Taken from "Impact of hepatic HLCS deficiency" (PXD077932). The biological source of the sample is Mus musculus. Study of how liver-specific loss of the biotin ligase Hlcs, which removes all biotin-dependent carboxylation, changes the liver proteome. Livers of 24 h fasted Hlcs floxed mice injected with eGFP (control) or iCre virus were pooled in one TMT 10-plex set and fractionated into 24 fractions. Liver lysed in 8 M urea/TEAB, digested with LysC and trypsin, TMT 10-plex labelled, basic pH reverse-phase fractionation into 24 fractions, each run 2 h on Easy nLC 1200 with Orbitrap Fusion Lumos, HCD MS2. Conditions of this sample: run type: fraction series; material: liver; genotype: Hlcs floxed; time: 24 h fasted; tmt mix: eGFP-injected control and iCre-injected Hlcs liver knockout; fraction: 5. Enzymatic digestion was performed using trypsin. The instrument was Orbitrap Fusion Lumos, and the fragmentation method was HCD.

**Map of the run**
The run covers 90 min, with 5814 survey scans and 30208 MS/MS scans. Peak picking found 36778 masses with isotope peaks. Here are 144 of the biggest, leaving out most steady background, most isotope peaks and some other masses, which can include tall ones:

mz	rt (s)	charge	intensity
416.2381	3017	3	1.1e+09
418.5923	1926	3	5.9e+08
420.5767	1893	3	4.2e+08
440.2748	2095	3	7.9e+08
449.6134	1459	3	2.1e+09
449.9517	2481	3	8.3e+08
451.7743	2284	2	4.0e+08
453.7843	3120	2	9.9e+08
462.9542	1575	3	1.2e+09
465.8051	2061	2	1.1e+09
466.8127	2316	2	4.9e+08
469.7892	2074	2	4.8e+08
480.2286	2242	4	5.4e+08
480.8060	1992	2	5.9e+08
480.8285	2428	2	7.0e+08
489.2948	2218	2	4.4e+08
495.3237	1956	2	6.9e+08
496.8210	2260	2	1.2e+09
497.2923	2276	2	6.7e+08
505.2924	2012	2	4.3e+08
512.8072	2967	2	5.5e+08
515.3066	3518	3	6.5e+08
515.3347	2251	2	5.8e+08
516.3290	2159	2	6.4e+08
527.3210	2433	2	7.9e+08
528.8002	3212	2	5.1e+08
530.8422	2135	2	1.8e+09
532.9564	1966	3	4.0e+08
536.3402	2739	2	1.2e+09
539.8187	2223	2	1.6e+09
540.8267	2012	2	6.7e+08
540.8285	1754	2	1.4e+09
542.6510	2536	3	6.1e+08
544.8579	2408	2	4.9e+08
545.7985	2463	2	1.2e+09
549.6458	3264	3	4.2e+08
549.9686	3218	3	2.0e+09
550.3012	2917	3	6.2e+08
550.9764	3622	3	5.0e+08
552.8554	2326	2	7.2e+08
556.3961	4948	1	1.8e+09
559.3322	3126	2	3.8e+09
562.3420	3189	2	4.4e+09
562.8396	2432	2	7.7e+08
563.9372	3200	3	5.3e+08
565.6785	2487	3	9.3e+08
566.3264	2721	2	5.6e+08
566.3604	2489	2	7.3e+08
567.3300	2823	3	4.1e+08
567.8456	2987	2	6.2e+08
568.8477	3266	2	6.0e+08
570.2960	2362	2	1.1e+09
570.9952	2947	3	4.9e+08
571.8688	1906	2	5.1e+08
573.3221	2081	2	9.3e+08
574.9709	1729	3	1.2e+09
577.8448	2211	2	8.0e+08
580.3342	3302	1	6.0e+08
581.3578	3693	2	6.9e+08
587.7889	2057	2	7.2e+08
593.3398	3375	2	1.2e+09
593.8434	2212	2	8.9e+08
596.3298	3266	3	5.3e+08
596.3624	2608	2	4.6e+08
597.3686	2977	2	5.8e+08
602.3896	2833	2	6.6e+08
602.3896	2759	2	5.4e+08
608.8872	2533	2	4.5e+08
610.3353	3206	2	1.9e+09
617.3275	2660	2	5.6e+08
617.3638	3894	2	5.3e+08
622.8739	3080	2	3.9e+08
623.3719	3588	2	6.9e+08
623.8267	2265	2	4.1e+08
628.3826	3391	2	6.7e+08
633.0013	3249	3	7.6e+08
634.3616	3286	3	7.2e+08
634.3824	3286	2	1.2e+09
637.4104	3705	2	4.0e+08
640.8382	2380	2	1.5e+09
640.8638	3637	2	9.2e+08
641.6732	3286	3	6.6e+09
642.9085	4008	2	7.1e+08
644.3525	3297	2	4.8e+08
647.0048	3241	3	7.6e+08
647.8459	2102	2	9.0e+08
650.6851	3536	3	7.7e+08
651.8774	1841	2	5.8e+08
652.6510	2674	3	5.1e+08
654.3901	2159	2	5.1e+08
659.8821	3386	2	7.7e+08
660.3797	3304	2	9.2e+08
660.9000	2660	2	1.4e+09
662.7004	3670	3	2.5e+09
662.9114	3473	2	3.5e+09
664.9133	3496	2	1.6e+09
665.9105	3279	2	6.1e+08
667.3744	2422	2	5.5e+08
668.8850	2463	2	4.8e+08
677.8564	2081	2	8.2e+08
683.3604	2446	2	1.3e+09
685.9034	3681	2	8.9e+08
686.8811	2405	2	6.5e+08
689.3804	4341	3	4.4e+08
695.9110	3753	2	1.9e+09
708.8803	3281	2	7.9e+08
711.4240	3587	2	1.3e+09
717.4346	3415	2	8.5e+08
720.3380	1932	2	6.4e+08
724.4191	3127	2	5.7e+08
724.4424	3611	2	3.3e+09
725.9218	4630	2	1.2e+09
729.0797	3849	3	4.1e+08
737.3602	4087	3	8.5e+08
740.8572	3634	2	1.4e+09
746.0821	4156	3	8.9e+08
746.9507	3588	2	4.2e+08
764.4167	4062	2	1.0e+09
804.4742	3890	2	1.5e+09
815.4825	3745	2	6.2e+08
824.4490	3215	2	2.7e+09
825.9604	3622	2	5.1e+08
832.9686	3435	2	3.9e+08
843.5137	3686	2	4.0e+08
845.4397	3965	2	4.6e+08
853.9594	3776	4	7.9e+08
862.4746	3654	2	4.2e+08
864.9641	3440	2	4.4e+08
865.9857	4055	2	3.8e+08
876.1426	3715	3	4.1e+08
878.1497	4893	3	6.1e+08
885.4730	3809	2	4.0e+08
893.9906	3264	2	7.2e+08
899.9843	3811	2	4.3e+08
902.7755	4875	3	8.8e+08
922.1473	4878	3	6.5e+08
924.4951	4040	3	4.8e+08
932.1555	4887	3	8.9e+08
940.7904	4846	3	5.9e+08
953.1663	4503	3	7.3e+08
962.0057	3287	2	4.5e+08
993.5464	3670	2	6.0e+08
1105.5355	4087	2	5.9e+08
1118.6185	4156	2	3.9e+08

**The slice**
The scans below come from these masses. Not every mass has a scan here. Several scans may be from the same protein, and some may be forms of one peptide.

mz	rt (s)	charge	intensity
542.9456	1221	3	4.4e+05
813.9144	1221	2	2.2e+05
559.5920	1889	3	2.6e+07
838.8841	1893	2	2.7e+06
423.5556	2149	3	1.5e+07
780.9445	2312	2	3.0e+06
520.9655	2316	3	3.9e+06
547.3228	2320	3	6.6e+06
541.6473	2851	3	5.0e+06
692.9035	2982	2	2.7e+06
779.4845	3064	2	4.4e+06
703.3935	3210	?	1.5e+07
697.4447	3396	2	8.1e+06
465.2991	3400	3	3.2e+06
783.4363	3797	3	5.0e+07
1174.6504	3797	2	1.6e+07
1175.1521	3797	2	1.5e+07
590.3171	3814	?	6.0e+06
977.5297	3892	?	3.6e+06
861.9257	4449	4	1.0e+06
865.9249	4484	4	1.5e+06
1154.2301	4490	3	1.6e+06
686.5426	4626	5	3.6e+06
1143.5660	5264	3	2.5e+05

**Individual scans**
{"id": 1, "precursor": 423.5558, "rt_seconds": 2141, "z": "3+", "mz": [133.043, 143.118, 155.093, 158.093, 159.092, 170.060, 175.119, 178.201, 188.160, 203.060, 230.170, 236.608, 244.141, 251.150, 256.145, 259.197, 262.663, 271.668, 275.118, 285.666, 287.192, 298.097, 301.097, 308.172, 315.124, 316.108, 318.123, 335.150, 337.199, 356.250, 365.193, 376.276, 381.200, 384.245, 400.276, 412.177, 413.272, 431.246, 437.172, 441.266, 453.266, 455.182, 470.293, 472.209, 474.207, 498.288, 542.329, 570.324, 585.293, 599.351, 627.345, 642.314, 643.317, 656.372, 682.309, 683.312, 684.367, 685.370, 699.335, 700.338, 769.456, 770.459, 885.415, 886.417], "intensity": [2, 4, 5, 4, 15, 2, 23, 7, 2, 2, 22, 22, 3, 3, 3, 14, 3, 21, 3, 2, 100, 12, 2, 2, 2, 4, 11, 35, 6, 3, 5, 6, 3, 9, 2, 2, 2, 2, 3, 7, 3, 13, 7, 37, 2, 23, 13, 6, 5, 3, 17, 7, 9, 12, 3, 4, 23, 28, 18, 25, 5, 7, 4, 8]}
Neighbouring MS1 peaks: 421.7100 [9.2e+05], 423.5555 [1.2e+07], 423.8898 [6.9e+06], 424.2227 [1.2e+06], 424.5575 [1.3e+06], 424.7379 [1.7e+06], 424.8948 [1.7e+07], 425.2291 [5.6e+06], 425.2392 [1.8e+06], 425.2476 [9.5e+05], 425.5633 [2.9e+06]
Sequence: [+229.1629]-GPWGGIHC[+57.0215]R
Chance of being right: 0.99
Competing matches: none in contention
Marked peaks: y1 (175.12); y2 (335.15); y3 (472.21); y3^2 (236.61); y4 (585.29); y5 (642.31); y6 (699.34); y7 (885.42); b1 (287.19); b2 (384.25); b3 (570.32); b4 (627.35); b5 (684.37); y1-NH3 (158.09); y2-NH3 (318.12); y3-NH3 (455.18); y6-NH3 (682.31); a1 (259.20); a2 (356.25); a3 (542.33); a4 (599.35); a5 (656.37); int(IH) (251.15); int(HC[+57.0215]) (298.10); int(GIH) (308.17); int(GGIH) (365.19); C(cam) immonium (133.04); W immonium (159.09); intact tag (230.17)

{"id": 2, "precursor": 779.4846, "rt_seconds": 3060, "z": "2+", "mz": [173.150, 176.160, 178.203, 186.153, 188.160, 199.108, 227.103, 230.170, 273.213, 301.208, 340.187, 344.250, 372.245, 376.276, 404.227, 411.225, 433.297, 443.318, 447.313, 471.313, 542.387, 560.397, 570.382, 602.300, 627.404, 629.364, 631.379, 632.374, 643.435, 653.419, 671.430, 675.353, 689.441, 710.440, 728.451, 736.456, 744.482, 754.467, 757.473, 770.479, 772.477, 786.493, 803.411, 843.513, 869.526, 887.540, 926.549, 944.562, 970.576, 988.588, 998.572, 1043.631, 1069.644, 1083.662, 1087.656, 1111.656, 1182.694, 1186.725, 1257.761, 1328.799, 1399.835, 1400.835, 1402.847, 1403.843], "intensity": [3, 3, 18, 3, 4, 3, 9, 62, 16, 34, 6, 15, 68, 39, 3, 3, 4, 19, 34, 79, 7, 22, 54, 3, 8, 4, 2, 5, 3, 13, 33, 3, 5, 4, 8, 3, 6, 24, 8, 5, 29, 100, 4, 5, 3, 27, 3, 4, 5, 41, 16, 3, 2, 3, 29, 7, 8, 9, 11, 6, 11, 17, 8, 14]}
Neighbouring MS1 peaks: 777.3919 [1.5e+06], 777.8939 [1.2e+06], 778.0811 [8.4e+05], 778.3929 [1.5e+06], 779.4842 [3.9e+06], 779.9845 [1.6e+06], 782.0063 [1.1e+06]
Sequence: [+229.1629]-AAVVTTPEIAK[+229.1629]
Chance of being right: 0.99
Competing matches: none in contention
Marked peaks: y1 (376.28); y2 (447.31); y3 (560.40); y4 (689.44); y5 (786.49); y6 (887.54); y7 (988.59); y8 (1087.66); y9 (1186.73); y10 (1257.76); b1 (301.21); b2 (372.25); b3 (471.31); b4 (570.38); b5 (671.43); b6 (772.48); b7 (869.53); b8 (998.57); b9 (1111.66); b10 (1182.69); y3-H2O (542.39); y7-H2O (970.58); y8-H2O (1069.64); b5-H2O (653.42); b6-H2O (754.47); a1 (273.21); a2 (344.25); a3 (443.32); a5 (643.44); a6 (744.48); a9 (1083.66); precursor-H2O^2 (770.48); int(TP) (199.11); int(PE) (227.10); int(PEI) (340.19); int(PEIA) (411.23); intact tag (230.17)

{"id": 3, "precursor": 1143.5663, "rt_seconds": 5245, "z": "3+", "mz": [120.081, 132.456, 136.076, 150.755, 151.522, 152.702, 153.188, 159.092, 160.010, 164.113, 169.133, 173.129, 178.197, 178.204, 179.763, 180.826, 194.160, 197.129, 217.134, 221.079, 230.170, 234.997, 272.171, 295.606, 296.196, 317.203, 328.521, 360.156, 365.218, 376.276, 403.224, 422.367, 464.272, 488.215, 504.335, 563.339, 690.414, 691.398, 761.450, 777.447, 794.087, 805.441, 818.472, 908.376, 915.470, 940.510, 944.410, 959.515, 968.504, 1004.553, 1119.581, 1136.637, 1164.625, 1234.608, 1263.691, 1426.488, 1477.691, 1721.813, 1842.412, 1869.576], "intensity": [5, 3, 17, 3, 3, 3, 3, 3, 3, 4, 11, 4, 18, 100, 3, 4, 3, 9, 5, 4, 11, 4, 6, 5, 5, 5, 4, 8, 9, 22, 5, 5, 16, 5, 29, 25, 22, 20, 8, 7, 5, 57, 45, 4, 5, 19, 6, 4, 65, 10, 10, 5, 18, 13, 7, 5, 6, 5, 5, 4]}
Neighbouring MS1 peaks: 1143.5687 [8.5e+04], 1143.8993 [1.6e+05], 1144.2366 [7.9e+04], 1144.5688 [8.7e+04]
Sequence: [+229.1629]-SFVQNYPVVSIEDPFDQDDWGAWQK[+229.1629]
Chance of being right: 0.99
Competing matches: none in contention
Marked peaks: y1 (376.28); y2 (504.34); y3 (690.41); y4 (761.45); y5 (818.47); y6 (1004.55); y7 (1119.58); y8 (1234.61); y10 (1477.69); y12 (1721.81); b1 (317.20); b2 (464.27); b3 (563.34); b4 (691.40); b5 (805.44); b6 (968.50); b8 (1164.63); b9 (1263.69); a5 (777.45); a6 (940.51); a8 (1136.64); int(PV-CO) (169.13); int(PV) (197.13); int(PVV) (296.20); int(DPF) (360.16); int(PFDQ) (488.22); F immonium (120.08); Y immonium (136.08); W immonium (159.09); intact tag (230.17)

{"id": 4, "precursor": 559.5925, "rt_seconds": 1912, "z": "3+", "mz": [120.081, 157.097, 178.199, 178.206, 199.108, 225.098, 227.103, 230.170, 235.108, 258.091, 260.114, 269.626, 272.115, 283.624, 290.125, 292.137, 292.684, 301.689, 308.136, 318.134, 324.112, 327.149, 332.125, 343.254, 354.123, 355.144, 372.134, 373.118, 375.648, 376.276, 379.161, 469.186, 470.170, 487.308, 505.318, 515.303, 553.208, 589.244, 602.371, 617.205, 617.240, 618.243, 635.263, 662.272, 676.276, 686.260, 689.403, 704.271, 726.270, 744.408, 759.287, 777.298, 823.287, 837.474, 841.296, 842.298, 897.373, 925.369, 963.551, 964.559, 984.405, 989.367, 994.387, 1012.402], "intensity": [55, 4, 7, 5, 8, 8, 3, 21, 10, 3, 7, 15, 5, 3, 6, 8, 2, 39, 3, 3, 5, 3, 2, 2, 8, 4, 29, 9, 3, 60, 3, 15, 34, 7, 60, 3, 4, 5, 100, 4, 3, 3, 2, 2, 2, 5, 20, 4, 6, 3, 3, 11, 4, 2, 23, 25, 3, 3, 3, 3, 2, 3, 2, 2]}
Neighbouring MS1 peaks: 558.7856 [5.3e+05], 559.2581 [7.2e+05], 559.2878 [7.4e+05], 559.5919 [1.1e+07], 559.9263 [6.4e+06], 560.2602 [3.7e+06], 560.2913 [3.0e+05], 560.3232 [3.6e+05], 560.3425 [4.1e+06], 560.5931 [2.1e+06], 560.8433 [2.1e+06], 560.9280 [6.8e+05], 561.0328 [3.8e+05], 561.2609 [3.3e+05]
Sequence: HSM[+15.9949]PPC[+57.0215]DFSPEK[+229.1629]
Chance of being right: 0.99
Competing matches: none in contention
Marked peaks: y1 (376.28); y2 (505.32); y3 (602.37); y3^2 (301.69); y4 (689.40); b2 (225.10); b3 (372.13); b4 (469.19); b5^2 (283.62); b6 (726.27); b7 (841.30); y2-H2O (487.31); y3-H2O^2 (292.68); b3-CH4SO (308.14); b3-H2O (354.12); b6-CH4SO (662.27); b7-CH4SO (777.30); b7-H2O (823.29); int(PE-CO) (199.11); int(PE) (227.10); int(FS) (235.11); int(PC[+57.0215]) (258.09); int(SM[+15.9949]P) (332.13); int(PPC[+57.0215]) (355.14); int(PC[+57.0215]D) (373.12); int(PPC[+57.0215]D) (470.17); int(PPC[+57.0215]DF) (617.24); int(PPC[+57.0215]DFS) (704.27); F immonium (120.08); intact tag (230.17)

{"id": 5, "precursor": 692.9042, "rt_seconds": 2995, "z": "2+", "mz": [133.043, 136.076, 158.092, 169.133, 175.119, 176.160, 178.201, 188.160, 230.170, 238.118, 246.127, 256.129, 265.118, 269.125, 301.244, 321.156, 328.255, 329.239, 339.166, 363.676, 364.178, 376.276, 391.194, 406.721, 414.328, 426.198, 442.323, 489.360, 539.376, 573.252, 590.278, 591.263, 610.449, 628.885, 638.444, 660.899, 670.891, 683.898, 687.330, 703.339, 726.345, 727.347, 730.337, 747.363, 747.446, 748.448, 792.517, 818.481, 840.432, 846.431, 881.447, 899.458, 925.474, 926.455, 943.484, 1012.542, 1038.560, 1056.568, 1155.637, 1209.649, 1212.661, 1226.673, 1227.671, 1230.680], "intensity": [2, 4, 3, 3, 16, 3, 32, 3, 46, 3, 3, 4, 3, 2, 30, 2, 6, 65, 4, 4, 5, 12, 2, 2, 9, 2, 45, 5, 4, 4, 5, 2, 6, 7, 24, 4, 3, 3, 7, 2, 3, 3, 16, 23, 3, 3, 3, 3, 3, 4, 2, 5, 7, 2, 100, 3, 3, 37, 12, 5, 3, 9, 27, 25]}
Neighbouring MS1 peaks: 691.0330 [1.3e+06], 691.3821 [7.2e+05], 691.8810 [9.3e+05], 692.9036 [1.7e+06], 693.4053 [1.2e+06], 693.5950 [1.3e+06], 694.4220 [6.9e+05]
Sequence: [+229.1629]-VIPVPGTTSER
Chance of being right: 0.99
Competing matches: none in contention
Marked peaks: y1 (175.12); y3 (391.19); y7 (747.36); y8 (846.43); y9 (943.48); y10 (1056.57); b1 (329.24); b2 (442.32); b3 (539.38); b4 (638.44); b6 (792.52); y1-NH3 (158.09); y7-NH3 (730.34); y9-H2O (925.47); y9-NH3 (926.46); y10-H2O (1038.56); a1 (301.24); a2 (414.33); a4 (610.45); precursor-H2O^2 (683.90); int(PGT-H2O) (238.12); int(PGT) (256.13); int(PGTTSE) (573.25); intact tag (230.17)

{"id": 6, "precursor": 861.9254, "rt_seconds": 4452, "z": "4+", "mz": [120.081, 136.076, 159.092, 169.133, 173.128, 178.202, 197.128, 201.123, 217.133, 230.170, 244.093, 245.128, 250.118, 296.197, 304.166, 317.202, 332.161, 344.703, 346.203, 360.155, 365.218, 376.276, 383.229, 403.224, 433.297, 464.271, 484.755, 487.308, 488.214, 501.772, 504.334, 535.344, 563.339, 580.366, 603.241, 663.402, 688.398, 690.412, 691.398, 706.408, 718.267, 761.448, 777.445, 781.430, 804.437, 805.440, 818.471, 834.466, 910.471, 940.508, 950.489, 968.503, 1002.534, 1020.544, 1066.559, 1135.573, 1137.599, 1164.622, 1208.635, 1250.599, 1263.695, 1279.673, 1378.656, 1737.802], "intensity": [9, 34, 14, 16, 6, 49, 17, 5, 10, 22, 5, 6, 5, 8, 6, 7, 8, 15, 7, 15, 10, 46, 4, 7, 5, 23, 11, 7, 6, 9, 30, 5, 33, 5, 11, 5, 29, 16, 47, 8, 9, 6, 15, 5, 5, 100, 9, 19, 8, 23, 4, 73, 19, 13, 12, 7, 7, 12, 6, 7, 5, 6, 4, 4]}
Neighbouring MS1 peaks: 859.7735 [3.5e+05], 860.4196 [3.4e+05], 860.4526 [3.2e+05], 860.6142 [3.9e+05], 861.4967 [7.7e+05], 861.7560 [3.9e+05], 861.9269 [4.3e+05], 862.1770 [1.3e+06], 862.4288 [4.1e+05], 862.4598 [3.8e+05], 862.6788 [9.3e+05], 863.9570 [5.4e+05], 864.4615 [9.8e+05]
Against scan 3, this peptide measures about 16.00 Da heavier. The peaks in common include that scan's b3, b4, b5, b6, b8, b9, y1 and y2. Shifted by that mass: scan 3's y3 to 706.41, y4 to 777.45, y5 to 834.47, y6 to 1020.54, y7 to 1135.57.
Sequence: [+229.1629]-SFVQNYPVVSIEDPFDQDDWGAW[+15.9949]QK[+229.1629]
Chance of being right: 0.55
Competing matches: [+229.1629]-SFVQNYPVVSIEDPFDQDDW[+15.9949]GAWQK[+229.1629] (confidence 0.15)
Same sequence; the site is what is uncertain.
Marked peaks under the best match: y1 (376.28); y2 (504.33); y3 (706.41); y4 (777.45); y5 (834.47); y6 (1020.54); y7 (1135.57); y8 (1250.60); y9 (1378.66); y12 (1737.80); b1 (317.20); b2 (464.27); b3 (563.34); b4 (691.40); b5 (805.44); b6 (968.50); b8 (1164.62); b9 (1263.70); y2-NH3 (487.31); y3-H2O (688.40); b6-H2O (950.49); a3 (535.34); a4 (663.40); a6 (940.51); int(PV-CO) (169.13); int(SI-CO) (173.13); int(PV) (197.13); int(SI) (201.12); int(PF-CO) (217.13); int(DQ) (244.09); int(PF) (245.13); int(PVV) (296.20); int(DPF) (360.16); int(PVVS) (383.23); int(PFDQ) (488.21); int(PFDQD) (603.24); int(PFDQDD) (718.27); F immonium (120.08); Y immonium (136.08); W immonium (159.09); intact tag (230.17)

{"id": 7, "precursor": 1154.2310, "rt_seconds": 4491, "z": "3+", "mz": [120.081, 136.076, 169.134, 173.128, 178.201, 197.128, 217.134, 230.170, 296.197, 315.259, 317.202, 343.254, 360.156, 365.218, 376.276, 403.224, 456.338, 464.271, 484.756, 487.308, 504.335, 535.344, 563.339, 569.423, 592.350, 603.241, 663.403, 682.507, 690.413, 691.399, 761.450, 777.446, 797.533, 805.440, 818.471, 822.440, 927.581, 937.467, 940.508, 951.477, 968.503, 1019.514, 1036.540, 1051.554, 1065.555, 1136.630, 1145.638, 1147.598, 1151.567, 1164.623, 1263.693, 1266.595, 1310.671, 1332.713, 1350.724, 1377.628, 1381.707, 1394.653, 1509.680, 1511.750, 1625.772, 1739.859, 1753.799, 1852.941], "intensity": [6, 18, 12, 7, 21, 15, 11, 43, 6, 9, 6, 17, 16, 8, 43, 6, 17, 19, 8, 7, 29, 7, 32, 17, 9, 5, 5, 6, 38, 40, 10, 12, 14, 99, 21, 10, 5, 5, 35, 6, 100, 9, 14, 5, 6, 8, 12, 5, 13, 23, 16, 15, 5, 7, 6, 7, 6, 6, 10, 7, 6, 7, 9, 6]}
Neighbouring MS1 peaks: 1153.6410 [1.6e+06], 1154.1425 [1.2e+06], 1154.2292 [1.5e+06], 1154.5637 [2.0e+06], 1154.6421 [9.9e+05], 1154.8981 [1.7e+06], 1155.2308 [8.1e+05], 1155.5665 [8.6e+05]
Compared with scan 3, this peptide measures about 31.99 Da heavier. Recurring here: scan 3's b6, b8, b9, y1, y2, y3, y4 and y5. Moved by the same mass: that scan's y6 to 1036.54, y7 to 1151.57, y8 to 1266.60, y10 to 1509.68, y12 to 1753.80.
Sequence: [+229.1629]-SFVQNYPVVSIEDPFDQDDW[+31.9898]GAWQK[+229.1629]
Chance of being right: 0.90
Competing matches: none in contention
Marked peaks: y1 (376.28); y2 (504.34); y3 (690.41); y4 (761.45); y5 (818.47); y6 (1036.54); y7 (1151.57); y8 (1266.60); y9 (1394.65); y10 (1509.68); y12 (1753.80); b1 (317.20); b2 (464.27); b3 (563.34); b4 (691.40); b5 (805.44); b6 (968.50); b7 (1065.56); b8 (1164.62); b9 (1263.69); b10 (1350.72); y2-NH3 (487.31); y6-NH3 (1019.51); y9-NH3 (1377.63); b6-NH3 (951.48); b8-NH3 (1147.60); b10-H2O (1332.71); a3 (535.34); a4 (663.40); a5 (777.45); a6 (940.51); a8 (1136.63); int(PV-CO) (169.13); int(PV) (197.13); int(PVV) (296.20); int(DPF) (360.16); int(PFDQD) (603.24); F immonium (120.08); Y immonium (136.08); intact tag (230.17)

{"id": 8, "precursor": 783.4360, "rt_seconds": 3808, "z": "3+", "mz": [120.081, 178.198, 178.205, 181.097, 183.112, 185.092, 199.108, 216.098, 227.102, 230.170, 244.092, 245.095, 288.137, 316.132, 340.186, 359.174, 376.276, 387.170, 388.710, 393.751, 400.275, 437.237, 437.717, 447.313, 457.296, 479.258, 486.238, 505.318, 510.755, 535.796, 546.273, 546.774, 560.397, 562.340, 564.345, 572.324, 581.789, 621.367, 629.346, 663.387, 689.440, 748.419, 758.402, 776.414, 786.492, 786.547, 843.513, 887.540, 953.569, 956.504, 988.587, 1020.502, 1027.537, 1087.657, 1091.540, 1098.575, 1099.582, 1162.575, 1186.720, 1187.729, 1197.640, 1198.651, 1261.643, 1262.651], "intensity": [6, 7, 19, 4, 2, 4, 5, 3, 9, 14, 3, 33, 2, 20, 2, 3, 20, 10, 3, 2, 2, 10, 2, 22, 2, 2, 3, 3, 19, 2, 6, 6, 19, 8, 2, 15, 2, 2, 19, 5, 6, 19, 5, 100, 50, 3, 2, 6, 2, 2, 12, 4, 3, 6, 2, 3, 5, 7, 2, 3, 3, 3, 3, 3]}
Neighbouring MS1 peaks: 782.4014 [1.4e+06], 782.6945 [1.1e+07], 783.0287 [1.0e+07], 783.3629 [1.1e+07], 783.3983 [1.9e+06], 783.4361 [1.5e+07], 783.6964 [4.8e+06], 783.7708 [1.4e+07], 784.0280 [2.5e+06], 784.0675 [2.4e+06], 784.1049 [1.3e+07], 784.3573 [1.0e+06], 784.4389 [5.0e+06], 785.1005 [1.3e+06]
Relative to scan 2, this peptide measures about 790.33 Da heavier. The peaks in common include that scan's y2, y3, y4, y5, y6, y7, y8 and y9. Shifted by that mass: scan 2's b1 to 1091.54 (b9 here), b2 to 1162.58 (b10 here), b3 to 1261.64 (b11 here).
Sequence: [+229.1629]-GIGN[+0.9840]GFPM[+15.9949]AAVVTTPEIAK[+229.1629]
Chance of being right: 0.99
Competing matches: none in contention
Marked peaks: y1 (376.28); y2 (447.31); y3 (560.40); y4 (689.44); y5 (786.49); y5^2 (393.75); y6 (887.54); y7 (988.59); y8 (1087.66); y9 (1186.72); b2 (400.28); b3 (457.30); b4 (572.32); b5 (629.35); b6 (776.41); b8 (1020.50); b9 (1091.54); b10 (1162.58); b11 (1261.64); b6-H2O (758.40); b8-CH4SO (956.50); b9-CH4SO (1027.54); b10-CH4SO (1098.58); b11-CH4SO (1197.64); a6 (748.42); int(TP-H2O) (181.10); int(TP) (199.11); int(PE) (227.10); int(PM[+15.9949]) (245.10); int(PM[+15.9949]A) (316.13); int(PEI) (340.19); int(PM[+15.9949]AA) (387.17); int(PM[+15.9949]AAV) (486.24); F immonium (120.08); intact tag (230.17); b11-CH4SO iso1 (1198.65); b11 iso1 (1262.65)

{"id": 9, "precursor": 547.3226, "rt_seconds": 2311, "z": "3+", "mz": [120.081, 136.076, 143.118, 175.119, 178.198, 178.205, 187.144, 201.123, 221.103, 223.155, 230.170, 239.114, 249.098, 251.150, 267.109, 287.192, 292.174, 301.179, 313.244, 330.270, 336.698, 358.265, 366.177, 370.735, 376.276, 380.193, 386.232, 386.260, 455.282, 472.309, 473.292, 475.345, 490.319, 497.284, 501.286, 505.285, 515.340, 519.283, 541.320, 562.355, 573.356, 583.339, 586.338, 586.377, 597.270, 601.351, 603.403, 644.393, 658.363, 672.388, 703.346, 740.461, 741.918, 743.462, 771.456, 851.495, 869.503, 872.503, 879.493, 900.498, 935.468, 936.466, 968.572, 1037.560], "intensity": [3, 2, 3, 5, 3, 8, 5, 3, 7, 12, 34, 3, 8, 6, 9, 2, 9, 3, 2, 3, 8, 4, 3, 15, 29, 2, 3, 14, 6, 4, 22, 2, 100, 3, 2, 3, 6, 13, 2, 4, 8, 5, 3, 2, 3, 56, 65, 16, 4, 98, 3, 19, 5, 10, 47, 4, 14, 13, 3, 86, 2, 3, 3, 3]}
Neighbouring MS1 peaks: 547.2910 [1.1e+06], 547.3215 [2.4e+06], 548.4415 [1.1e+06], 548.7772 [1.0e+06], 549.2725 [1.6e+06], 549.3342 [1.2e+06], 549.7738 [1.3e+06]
Sequence: [+229.1629]-GVSQAVEHINK[+229.1629]
Chance of being right: 0.99
Competing matches: none in contention
Marked peaks: y1 (376.28); y2 (490.32); y3 (603.40); y4 (740.46); y4^2 (370.74); y5 (869.50); y6 (968.57); b1 (287.19); b2 (386.26); b3 (473.29); b4 (601.35); b5 (672.39); b6 (771.46); b7 (900.50); b8 (1037.56); b8^2 (519.28); y2-H2O (472.31); y3-NH3 (586.38); y5-H2O (851.50); b3-H2O (455.28); b4-H2O (583.34); a2 (358.27); a4 (573.36); a5 (644.39); a6 (743.46); a7 (872.50); precursor-H2O^3 (541.32); int(HI-CO) (223.16); int(EH-CO) (239.11); int(EH-H2O) (249.10); int(HI) (251.15); int(EH) (267.11); int(VEH) (366.18); int(EHI) (380.19); intact tag (230.17)

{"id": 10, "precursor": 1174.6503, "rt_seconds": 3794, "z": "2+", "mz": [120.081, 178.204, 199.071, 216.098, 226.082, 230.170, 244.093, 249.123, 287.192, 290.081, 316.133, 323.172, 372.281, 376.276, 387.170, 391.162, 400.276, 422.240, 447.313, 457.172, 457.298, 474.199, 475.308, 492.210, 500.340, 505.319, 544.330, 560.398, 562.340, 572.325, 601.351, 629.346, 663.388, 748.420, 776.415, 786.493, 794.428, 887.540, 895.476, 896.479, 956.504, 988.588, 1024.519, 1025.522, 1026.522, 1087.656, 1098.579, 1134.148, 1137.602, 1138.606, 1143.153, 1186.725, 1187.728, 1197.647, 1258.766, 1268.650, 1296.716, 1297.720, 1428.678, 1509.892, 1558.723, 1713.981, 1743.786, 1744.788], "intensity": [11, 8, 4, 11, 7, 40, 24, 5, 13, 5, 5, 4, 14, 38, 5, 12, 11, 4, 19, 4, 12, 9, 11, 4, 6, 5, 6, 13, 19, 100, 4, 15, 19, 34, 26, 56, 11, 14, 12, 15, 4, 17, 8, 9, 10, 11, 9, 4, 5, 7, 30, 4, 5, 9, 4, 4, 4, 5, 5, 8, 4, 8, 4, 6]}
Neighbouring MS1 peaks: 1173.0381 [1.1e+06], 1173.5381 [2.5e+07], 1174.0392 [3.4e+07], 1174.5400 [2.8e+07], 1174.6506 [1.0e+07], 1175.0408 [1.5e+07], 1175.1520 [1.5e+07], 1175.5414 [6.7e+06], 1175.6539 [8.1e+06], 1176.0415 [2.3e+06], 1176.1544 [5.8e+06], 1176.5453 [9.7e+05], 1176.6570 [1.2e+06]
The same neutral mass as scan 8, in a different charge state and at about the same time. The peaks in common include that scan's y1, y2, y3, y5, y6, y7, y8 and y9.
Sequence: [+229.1629]-GIGN[+0.9840]GFPM[+15.9949]AAVVTTPEIAK[+229.1629]
Chance of being right: 0.98
Competing matches: none in contention
Marked peaks: y1 (376.28); y2 (447.31); y3 (560.40); y5 (786.49); y6 (887.54); y7 (988.59); y8 (1087.66); y9 (1186.73); b1 (287.19); b2 (400.28); b3 (457.30); b4 (572.33); b5 (629.35); b6 (776.42); b8-CH4SO (956.50); b10-CH4SO (1098.58); b11-CH4SO (1197.65); b12-CH4SO (1296.72); a2 (372.28); a4 (544.33); a5 (601.35); a6 (748.42); int(PM[+15.9949]A) (316.13); int(PM[+15.9949]AA) (387.17); F immonium (120.08); intact tag (230.17); y9 iso1 (1187.73); b12-CH4SO iso1 (1297.72)

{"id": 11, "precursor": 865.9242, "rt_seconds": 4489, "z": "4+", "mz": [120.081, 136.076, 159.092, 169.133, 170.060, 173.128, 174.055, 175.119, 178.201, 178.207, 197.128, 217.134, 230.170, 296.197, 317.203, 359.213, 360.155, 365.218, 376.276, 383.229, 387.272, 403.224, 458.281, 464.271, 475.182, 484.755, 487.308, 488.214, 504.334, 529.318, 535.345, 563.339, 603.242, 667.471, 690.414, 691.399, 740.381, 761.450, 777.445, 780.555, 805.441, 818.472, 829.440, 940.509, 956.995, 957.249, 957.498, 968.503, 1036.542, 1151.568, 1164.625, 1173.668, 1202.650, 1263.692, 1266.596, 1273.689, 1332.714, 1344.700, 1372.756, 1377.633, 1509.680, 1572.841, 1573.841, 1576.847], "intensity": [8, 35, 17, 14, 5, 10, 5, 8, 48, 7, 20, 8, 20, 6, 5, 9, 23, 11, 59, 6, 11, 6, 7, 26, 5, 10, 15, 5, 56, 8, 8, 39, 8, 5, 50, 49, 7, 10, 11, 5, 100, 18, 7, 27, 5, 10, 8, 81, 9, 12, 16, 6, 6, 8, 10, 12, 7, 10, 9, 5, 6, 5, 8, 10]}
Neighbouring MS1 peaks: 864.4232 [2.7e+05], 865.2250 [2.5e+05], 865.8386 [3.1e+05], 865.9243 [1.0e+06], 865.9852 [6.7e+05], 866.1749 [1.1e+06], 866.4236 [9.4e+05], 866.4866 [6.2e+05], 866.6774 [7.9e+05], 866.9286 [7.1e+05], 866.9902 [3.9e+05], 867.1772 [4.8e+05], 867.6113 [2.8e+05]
The same neutral mass as scan 7, at another charge and at about the same time. The peaks in common include that scan's y2, y3, y4, y5, y6, y7, y8 and y10.
Sequence: [+229.1629]-SFVQNYPVVSIEDPFDQDDW[+31.9898]GAWQK[+229.1629]
Chance of being right: 0.90
Competing matches: none in contention
Marked peaks: y1 (376.28); y2 (504.33); y3 (690.41); y4 (761.45); y5 (818.47); y6 (1036.54); y7 (1151.57); y8 (1266.60); y10 (1509.68); b1 (317.20); b2 (464.27); b3 (563.34); b4 (691.40); b5 (805.44); b6 (968.50); b8 (1164.63); b9 (1263.69); y2-NH3 (487.31); y9-NH3 (1377.63); b10-H2O (1332.71); a3 (535.35); a5 (777.45); a6 (940.51); int(PV-CO) (169.13); int(PV) (197.13); int(PVV) (296.20); int(DPF) (360.16); int(PVVS) (383.23); int(DPFD) (475.18); int(PFDQ) (488.21); int(PFDQD) (603.24); F immonium (120.08); Y immonium (136.08); W immonium (159.09); intact tag (230.17)

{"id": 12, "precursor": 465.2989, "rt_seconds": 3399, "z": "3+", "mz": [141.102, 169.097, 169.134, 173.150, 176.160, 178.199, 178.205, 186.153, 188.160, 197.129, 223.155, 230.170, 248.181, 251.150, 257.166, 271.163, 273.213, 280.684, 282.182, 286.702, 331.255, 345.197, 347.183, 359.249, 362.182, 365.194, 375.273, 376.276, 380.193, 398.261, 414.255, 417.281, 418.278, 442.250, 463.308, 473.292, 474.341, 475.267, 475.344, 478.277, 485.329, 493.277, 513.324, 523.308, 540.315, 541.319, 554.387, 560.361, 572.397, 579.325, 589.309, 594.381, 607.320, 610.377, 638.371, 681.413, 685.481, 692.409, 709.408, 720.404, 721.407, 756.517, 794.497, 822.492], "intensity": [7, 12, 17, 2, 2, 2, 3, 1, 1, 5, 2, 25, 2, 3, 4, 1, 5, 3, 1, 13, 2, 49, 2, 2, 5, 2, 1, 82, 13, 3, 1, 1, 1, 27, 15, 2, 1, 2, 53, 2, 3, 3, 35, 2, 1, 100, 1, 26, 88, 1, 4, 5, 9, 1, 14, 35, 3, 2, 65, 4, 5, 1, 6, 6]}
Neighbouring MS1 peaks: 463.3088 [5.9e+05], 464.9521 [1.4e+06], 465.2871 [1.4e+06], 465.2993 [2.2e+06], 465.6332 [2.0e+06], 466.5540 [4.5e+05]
Sequence: [+229.1629]-DPVPALPVK[+229.1629]
Chance of being right: 0.99
Competing matches: none in contention
Marked peaks: y1 (376.28); y2 (475.34); y3 (572.40); y3^2 (286.70); y4 (685.48); y5 (756.52); b1 (345.20); b2 (442.25); b3 (541.32); b4 (638.37); b5 (709.41); b6 (822.49); y1-NH3 (359.25); y3-H2O (554.39); b3-H2O (523.31); a2 (414.26); a3 (513.32); a4 (610.38); a5 (681.41); a6 (794.50); int(PA-CO) (141.10); int(PA) (169.10); int(PV-CO) (169.13); int(PV) (197.13); int(PAL) (282.18); intact tag (230.17)

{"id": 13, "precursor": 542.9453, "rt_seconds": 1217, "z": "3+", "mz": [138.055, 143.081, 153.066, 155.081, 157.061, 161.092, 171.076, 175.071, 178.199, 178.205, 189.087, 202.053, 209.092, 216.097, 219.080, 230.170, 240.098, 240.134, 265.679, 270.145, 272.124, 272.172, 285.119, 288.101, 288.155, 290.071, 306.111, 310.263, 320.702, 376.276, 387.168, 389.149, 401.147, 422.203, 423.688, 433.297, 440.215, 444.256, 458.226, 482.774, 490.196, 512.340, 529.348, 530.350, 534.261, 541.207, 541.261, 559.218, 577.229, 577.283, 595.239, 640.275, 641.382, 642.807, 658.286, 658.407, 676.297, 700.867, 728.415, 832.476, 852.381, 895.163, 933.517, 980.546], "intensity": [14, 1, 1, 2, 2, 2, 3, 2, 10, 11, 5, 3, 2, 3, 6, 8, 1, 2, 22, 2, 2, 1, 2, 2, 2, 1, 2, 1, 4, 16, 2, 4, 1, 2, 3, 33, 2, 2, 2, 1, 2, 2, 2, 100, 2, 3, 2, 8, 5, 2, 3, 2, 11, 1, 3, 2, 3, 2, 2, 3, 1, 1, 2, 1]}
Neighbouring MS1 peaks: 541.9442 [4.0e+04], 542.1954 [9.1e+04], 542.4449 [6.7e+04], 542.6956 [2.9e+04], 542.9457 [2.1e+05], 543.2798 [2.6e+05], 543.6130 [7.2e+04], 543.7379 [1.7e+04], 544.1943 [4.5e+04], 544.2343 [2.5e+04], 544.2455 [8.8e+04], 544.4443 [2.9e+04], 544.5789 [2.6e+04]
Sequence: AM[+15.9949]STTSVTSSQPGK[+229.1629]
Chance of being right: 0.99
Competing matches: none in contention
Marked peaks: y1 (376.28); y2 (433.30); y3 (530.35); y3^2 (265.68); y4 (658.41); y6 (832.48); y7 (933.52); b2 (219.08); b3 (306.11); b6 (595.24); y3-H2O (512.34); y4-NH3 (641.38); y5-NH3 (728.42); b2-CH4SO (155.08); b3-H2O (288.10); b4-H2O (389.15); b5-H2O (490.20); b6-H2O (577.23); b7-H2O (676.30); int(SS-H2O) (157.06); int(ST-CO) (161.09); int(ST-H2O) (171.08); int(SS) (175.07); int(ST) (189.09); int(SQ) (216.10); int(TSV-H2O) (270.15); int(TSV) (288.16); intact tag (230.17)

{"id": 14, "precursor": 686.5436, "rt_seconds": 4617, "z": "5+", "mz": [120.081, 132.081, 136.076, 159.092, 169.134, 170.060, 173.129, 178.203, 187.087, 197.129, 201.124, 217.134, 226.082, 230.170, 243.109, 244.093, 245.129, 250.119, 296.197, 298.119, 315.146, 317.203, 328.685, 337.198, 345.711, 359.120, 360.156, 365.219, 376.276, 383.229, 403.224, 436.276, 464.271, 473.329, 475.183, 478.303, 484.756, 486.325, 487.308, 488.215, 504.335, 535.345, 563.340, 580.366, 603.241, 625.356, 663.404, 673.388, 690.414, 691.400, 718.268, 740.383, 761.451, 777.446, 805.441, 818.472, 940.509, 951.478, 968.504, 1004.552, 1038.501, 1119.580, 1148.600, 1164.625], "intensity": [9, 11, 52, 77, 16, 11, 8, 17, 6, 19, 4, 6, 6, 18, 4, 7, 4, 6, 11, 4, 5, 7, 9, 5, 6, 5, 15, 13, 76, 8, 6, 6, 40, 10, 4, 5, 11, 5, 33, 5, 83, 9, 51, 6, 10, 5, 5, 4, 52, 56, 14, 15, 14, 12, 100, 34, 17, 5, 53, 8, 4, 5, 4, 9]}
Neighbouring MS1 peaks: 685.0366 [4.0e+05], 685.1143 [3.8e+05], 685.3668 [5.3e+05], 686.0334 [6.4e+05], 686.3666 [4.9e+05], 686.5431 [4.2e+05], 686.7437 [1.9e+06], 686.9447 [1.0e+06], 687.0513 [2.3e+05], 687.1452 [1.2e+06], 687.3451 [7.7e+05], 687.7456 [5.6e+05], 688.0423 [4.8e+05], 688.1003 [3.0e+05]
Same neutral mass as scan 3, at another charge, but 10 min earlier. Recurring here: scan 3's b8, y1, y2, y3, y4, y5, y6 and y7.
Sequence: [+229.1629]-SFVQNYPVVSIEDPFDQDDWGAWQK[+229.1629]
Chance of being right: 0.99
Competing matches: none in contention
Marked peaks: y1 (376.28); y2 (504.34); y3 (690.41); y3^2 (345.71); y4 (761.45); y5 (818.47); y6 (1004.55); y7 (1119.58); b1 (317.20); b2 (464.27); b3 (563.34); b4 (691.40); b5 (805.44); b6 (968.50); b8 (1164.63); y2-H2O (486.33); y2-NH3 (487.31); y3-NH3^2 (337.20); b4-H2O (673.39); b6-NH3 (951.48); a2 (436.28); a3 (535.35); a4 (663.40); a5 (777.45); a6 (940.51); int(PV-CO) (169.13); int(SI-CO) (173.13); int(PV) (197.13); int(SI) (201.12); int(PF-CO) (217.13); int(QN) (243.11); int(DQ) (244.09); int(PF) (245.13); int(PVV) (296.20); int(WQ) (315.15); int(DQD) (359.12); int(DPF) (360.16); int(PVVS) (383.23); int(DPFD) (475.18); int(PFDQ) (488.22); int(PFDQD) (603.24); int(PVVSIE) (625.36); int(PFDQDD) (718.27); F immonium (120.08); Y immonium (136.08); W immonium (159.09); intact tag (230.17)

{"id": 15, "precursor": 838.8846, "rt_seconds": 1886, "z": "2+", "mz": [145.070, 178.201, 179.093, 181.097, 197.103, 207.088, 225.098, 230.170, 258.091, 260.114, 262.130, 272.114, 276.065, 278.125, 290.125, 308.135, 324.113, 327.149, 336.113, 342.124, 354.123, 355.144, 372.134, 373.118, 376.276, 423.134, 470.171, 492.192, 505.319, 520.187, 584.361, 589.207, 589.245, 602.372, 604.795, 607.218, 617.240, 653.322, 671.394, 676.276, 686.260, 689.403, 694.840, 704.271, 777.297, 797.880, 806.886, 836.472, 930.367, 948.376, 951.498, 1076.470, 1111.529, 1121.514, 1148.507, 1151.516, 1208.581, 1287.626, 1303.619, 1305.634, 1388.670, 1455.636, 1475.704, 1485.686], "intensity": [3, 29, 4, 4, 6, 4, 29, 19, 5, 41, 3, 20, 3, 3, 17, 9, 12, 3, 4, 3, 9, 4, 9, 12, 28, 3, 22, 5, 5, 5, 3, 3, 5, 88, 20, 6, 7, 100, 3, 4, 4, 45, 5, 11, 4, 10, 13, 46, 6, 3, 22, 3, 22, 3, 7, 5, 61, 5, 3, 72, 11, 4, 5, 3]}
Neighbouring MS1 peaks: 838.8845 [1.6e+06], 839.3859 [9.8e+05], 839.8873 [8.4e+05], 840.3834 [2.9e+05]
Same neutral mass as scan 4, in a different charge state and at about the same time. Recurring here: scan 4's b2, b3, y1, y2, y3 and y4.
Sequence: HSM[+15.9949]PPC[+57.0215]DFSPEK[+229.1629]
Chance of being right: 0.99
Competing matches: none in contention
Marked peaks: y1 (376.28); y2 (505.32); y3 (602.37); y4 (689.40); y5 (836.47); y6 (951.50); y7 (1111.53); y8 (1208.58); y8^2 (604.80); y9 (1305.63); y9^2 (653.32); b2 (225.10); b3 (372.13); y3-H2O (584.36); y4-H2O (671.39); y9-H2O (1287.63); y10-CH4SO (1388.67); y11-CH4SO (1475.70); b2-H2O (207.09); b3-CH4SO (308.14); b3-H2O (354.12); b7-CH4SO (777.30); a2 (197.10); precursor-CH4SO^2 (806.89); int(PC[+57.0215]) (258.09); int(C[+57.0215]D) (276.07); int(PPC[+57.0215]) (355.14); int(PC[+57.0215]D) (373.12); int(C[+57.0215]DF) (423.13); int(PPC[+57.0215]D) (470.17); int(PC[+57.0215]DF) (520.19); int(PC[+57.0215]DFS) (607.22); int(PPC[+57.0215]DF) (617.24); int(PPC[+57.0215]DFS) (704.27); intact tag (230.17)

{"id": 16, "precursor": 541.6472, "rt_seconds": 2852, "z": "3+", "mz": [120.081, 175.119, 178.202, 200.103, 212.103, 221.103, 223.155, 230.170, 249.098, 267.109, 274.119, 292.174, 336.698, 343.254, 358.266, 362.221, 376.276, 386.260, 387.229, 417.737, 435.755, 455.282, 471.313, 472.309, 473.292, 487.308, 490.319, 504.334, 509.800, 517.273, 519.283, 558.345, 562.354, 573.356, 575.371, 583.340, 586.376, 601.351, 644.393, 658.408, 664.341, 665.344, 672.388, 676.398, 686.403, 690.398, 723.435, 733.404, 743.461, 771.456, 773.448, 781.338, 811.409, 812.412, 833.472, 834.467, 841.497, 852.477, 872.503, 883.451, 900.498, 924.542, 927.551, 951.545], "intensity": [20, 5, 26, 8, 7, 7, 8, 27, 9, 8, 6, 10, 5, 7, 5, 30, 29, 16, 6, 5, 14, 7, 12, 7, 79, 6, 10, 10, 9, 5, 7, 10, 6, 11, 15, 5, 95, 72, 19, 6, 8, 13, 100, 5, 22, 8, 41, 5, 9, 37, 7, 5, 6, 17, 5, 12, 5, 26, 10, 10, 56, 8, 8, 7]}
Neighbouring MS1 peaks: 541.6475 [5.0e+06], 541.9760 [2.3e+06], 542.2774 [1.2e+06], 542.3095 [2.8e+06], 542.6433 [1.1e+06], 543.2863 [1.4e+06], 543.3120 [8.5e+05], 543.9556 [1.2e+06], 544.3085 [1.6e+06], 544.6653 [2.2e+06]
Compared with scan 9, the neutral mass is about 17.03 Da lighter. Recurring here: that scan's b2, b3, b4, b5, b6, b7, b8^2 and y1. Shifted by that mass, divided by the ion's charge: that scan's y3 to 586.38, y4 to 723.44, y4^2 to 362.22, y5 to 852.48, y6 to 951.55.
Sequence: [+229.1629]-GVSQAVEHIN[-17.0265]K[+229.1629]
Chance of being right: 0.60
Competing matches: none in contention
Marked peaks: y1 (376.28); y3 (586.38); y4 (723.44); y4^2 (362.22); y5 (852.48); y6 (951.55); b2 (386.26); b3 (473.29); b4 (601.35); b5 (672.39); b6 (771.46); b7 (900.50); b8^2 (519.28); y5-H2O (834.47); y5-H2O^2 (417.74); b3-H2O (455.28); b4-H2O (583.34); a2 (358.27); a4 (573.36); a5 (644.39); a6 (743.46); a7 (872.50); int(QA) (200.10); int(EH-H2O) (249.10); int(EH) (267.11); intact tag (230.17)

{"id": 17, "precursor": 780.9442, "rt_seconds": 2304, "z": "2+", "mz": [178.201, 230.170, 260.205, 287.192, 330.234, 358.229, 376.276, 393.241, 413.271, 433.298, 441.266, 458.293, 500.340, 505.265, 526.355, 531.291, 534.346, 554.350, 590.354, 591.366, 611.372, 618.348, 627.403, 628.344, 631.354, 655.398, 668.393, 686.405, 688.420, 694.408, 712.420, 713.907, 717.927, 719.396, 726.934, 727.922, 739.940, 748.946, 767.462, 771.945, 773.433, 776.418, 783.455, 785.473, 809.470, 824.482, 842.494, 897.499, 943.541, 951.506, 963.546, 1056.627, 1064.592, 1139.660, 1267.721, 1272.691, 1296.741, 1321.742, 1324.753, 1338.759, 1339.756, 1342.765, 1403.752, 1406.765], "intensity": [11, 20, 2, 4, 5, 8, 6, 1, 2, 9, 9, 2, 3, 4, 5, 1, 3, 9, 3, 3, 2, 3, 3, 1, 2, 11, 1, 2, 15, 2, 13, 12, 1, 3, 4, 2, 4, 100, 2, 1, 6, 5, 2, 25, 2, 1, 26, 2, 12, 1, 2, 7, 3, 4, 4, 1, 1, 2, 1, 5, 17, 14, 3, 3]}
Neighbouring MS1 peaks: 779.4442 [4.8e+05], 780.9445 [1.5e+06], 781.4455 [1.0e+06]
Sequence: [+229.1629]-GAM[+15.9949]LTGPPGTGK[+229.1629]
Chance of being right: 0.99
Competing matches: none in contention
Marked peaks: y1 (376.28); y2 (433.30); y3 (534.35); y4 (591.37); y5 (688.42); y6 (785.47); y6^2 (393.24); y7 (842.49); y8 (943.54); y9 (1056.63); b1 (287.19); b2 (358.23); b3 (505.27); b4 (618.35); b5 (719.40); b6 (776.42); y6-H2O (767.46); y7-H2O (824.48); y10-CH4SO (1139.66); b3-CH4SO (441.27); b4-CH4SO (554.35); b5-CH4SO (655.40); b6-CH4SO (712.42); b7-CH4SO (809.47); b9-CH4SO (963.55); b10-CH4SO (1064.59); a2 (330.23); a4 (590.35); precursor-CH4SO^2 (748.95); precursor-H2O^2 (771.95); intact tag (230.17)

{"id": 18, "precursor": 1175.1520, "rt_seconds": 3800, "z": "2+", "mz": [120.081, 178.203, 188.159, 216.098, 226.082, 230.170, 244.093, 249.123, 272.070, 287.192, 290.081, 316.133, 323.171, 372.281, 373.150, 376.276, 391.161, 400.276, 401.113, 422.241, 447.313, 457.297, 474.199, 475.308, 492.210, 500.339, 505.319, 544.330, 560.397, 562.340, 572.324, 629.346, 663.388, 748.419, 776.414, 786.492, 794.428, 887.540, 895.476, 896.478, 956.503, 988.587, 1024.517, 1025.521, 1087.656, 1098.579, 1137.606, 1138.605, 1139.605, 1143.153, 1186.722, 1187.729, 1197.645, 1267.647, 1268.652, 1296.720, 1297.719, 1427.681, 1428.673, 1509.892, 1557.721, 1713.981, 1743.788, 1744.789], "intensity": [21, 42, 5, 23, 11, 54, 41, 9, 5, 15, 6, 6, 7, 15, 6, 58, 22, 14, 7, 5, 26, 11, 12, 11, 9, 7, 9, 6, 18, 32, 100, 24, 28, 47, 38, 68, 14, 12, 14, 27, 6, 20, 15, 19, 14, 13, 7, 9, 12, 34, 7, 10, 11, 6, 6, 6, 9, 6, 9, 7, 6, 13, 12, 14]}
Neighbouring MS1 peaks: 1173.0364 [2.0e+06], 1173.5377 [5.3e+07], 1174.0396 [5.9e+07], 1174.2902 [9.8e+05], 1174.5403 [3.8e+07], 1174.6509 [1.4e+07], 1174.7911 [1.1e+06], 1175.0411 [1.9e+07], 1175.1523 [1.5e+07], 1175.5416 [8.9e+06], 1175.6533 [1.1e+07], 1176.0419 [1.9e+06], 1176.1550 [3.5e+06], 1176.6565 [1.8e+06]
Sequence: [+229.1629]-GIGN[+0.9840]GFPM[+15.9949]AAVVTTPEIAK[+229.1629] picked at isotope +1
Chance of being right: 0.90
Competing matches: none in contention
Marked peaks: y1 (376.28); y2 (447.31); y3 (560.40); y5 (786.49); y6 (887.54); y7 (988.59); y8 (1087.66); y9 (1186.72); b1 (287.19); b2 (400.28); b3 (457.30); b4 (572.32); b5 (629.35); b6 (776.41); b8-CH4SO (956.50); b10-CH4SO (1098.58); b11-CH4SO (1197.65); b12-CH4SO (1296.72); a2 (372.28); a4 (544.33); a6 (748.42); int(PM[+15.9949]A) (316.13); F immonium (120.08); intact tag (230.17); y9 iso1 (1187.73); b12-CH4SO iso1 (1297.72)

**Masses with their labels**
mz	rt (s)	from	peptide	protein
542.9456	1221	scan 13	AM[+15.9949]STTSVTSSQPGK[+229.1629]	Dbnl
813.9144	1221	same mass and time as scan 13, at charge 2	AM[+15.9949]STTSVTSSQPGK[+229.1629]	Dbnl
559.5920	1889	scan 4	HSM[+15.9949]PPC[+57.0215]DFSPEK[+229.1629]	Agxt2
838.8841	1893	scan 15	HSM[+15.9949]PPC[+57.0215]DFSPEK[+229.1629]	Agxt2
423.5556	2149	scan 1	[+229.1629]-GPWGGIHC[+57.0215]R	Agxt2
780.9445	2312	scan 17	[+229.1629]-GAM[+15.9949]LTGPPGTGK[+229.1629]	Afg3l1
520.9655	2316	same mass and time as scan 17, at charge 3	[+229.1629]-GAM[+15.9949]LTGPPGTGK[+229.1629]	Afg3l1
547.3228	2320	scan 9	[+229.1629]-GVSQAVEHINK[+229.1629]	Eno1
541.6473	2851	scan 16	[+229.1629]-GVSQAVEHIN[-17.0265]K[+229.1629] (uncertain)	Eno1, if the peptide is right
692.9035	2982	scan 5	[+229.1629]-VIPVPGTTSER	Afg3l1
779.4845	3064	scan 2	[+229.1629]-AAVVTTPEIAK[+229.1629]	Agxt2
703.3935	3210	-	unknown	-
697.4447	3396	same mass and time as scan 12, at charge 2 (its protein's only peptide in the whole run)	[+229.1629]-DPVPALPVK[+229.1629]	Ndufaf4 (rests on one peptide)
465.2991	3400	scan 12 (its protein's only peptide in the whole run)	[+229.1629]-DPVPALPVK[+229.1629]	Ndufaf4 (rests on one peptide)
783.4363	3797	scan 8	[+229.1629]-GIGN[+0.9840]GFPM[+15.9949]AAVVTTPEIAK[+229.1629]	Agxt2
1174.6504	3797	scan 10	[+229.1629]-GIGN[+0.9840]GFPM[+15.9949]AAVVTTPEIAK[+229.1629]	Agxt2
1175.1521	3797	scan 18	[+229.1629]-GIGN[+0.9840]GFPM[+15.9949]AAVVTTPEIAK[+229.1629] picked at isotope +1	Agxt2
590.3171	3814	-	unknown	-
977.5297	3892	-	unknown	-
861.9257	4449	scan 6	[+229.1629]-SFVQNYPVVSIEDPFDQDDWGAW[+15.9949]QK[+229.1629] (uncertain)	Eno1, if the peptide is right
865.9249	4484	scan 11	[+229.1629]-SFVQNYPVVSIEDPFDQDDW[+31.9898]GAWQK[+229.1629]	Eno1
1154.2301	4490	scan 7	[+229.1629]-SFVQNYPVVSIEDPFDQDDW[+31.9898]GAWQK[+229.1629]	Eno1
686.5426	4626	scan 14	[+229.1629]-SFVQNYPVVSIEDPFDQDDWGAWQK[+229.1629]	Eno1
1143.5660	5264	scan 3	[+229.1629]-SFVQNYPVVSIEDPFDQDDWGAWQK[+229.1629]	Eno1

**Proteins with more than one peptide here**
- Scans 1, 2, 4, 8, 10, 15 and 18: 4 peptides of Alanine--glyoxylate aminotransferase 2, mitochondrial (Agxt2, Q3UEG6). These scans cover residues 45-56, 233-241 and 350-368 of its 513 residues.
- Scans 3, 7, 9, 11 and 14: 2 peptides of Alpha-enolase (Eno1, P17182). These scans cover residues 61-71 and 282-306 of its 434 residues. Scans 6 and 16 may belong here too.
- Scans 5 and 17: 2 peptides of Mitochondrial inner membrane m-AAA protease component AFG3L1 (Afg3l1, Q920A7). These scans cover residues 193-203 and 335-346 of its 789 residues.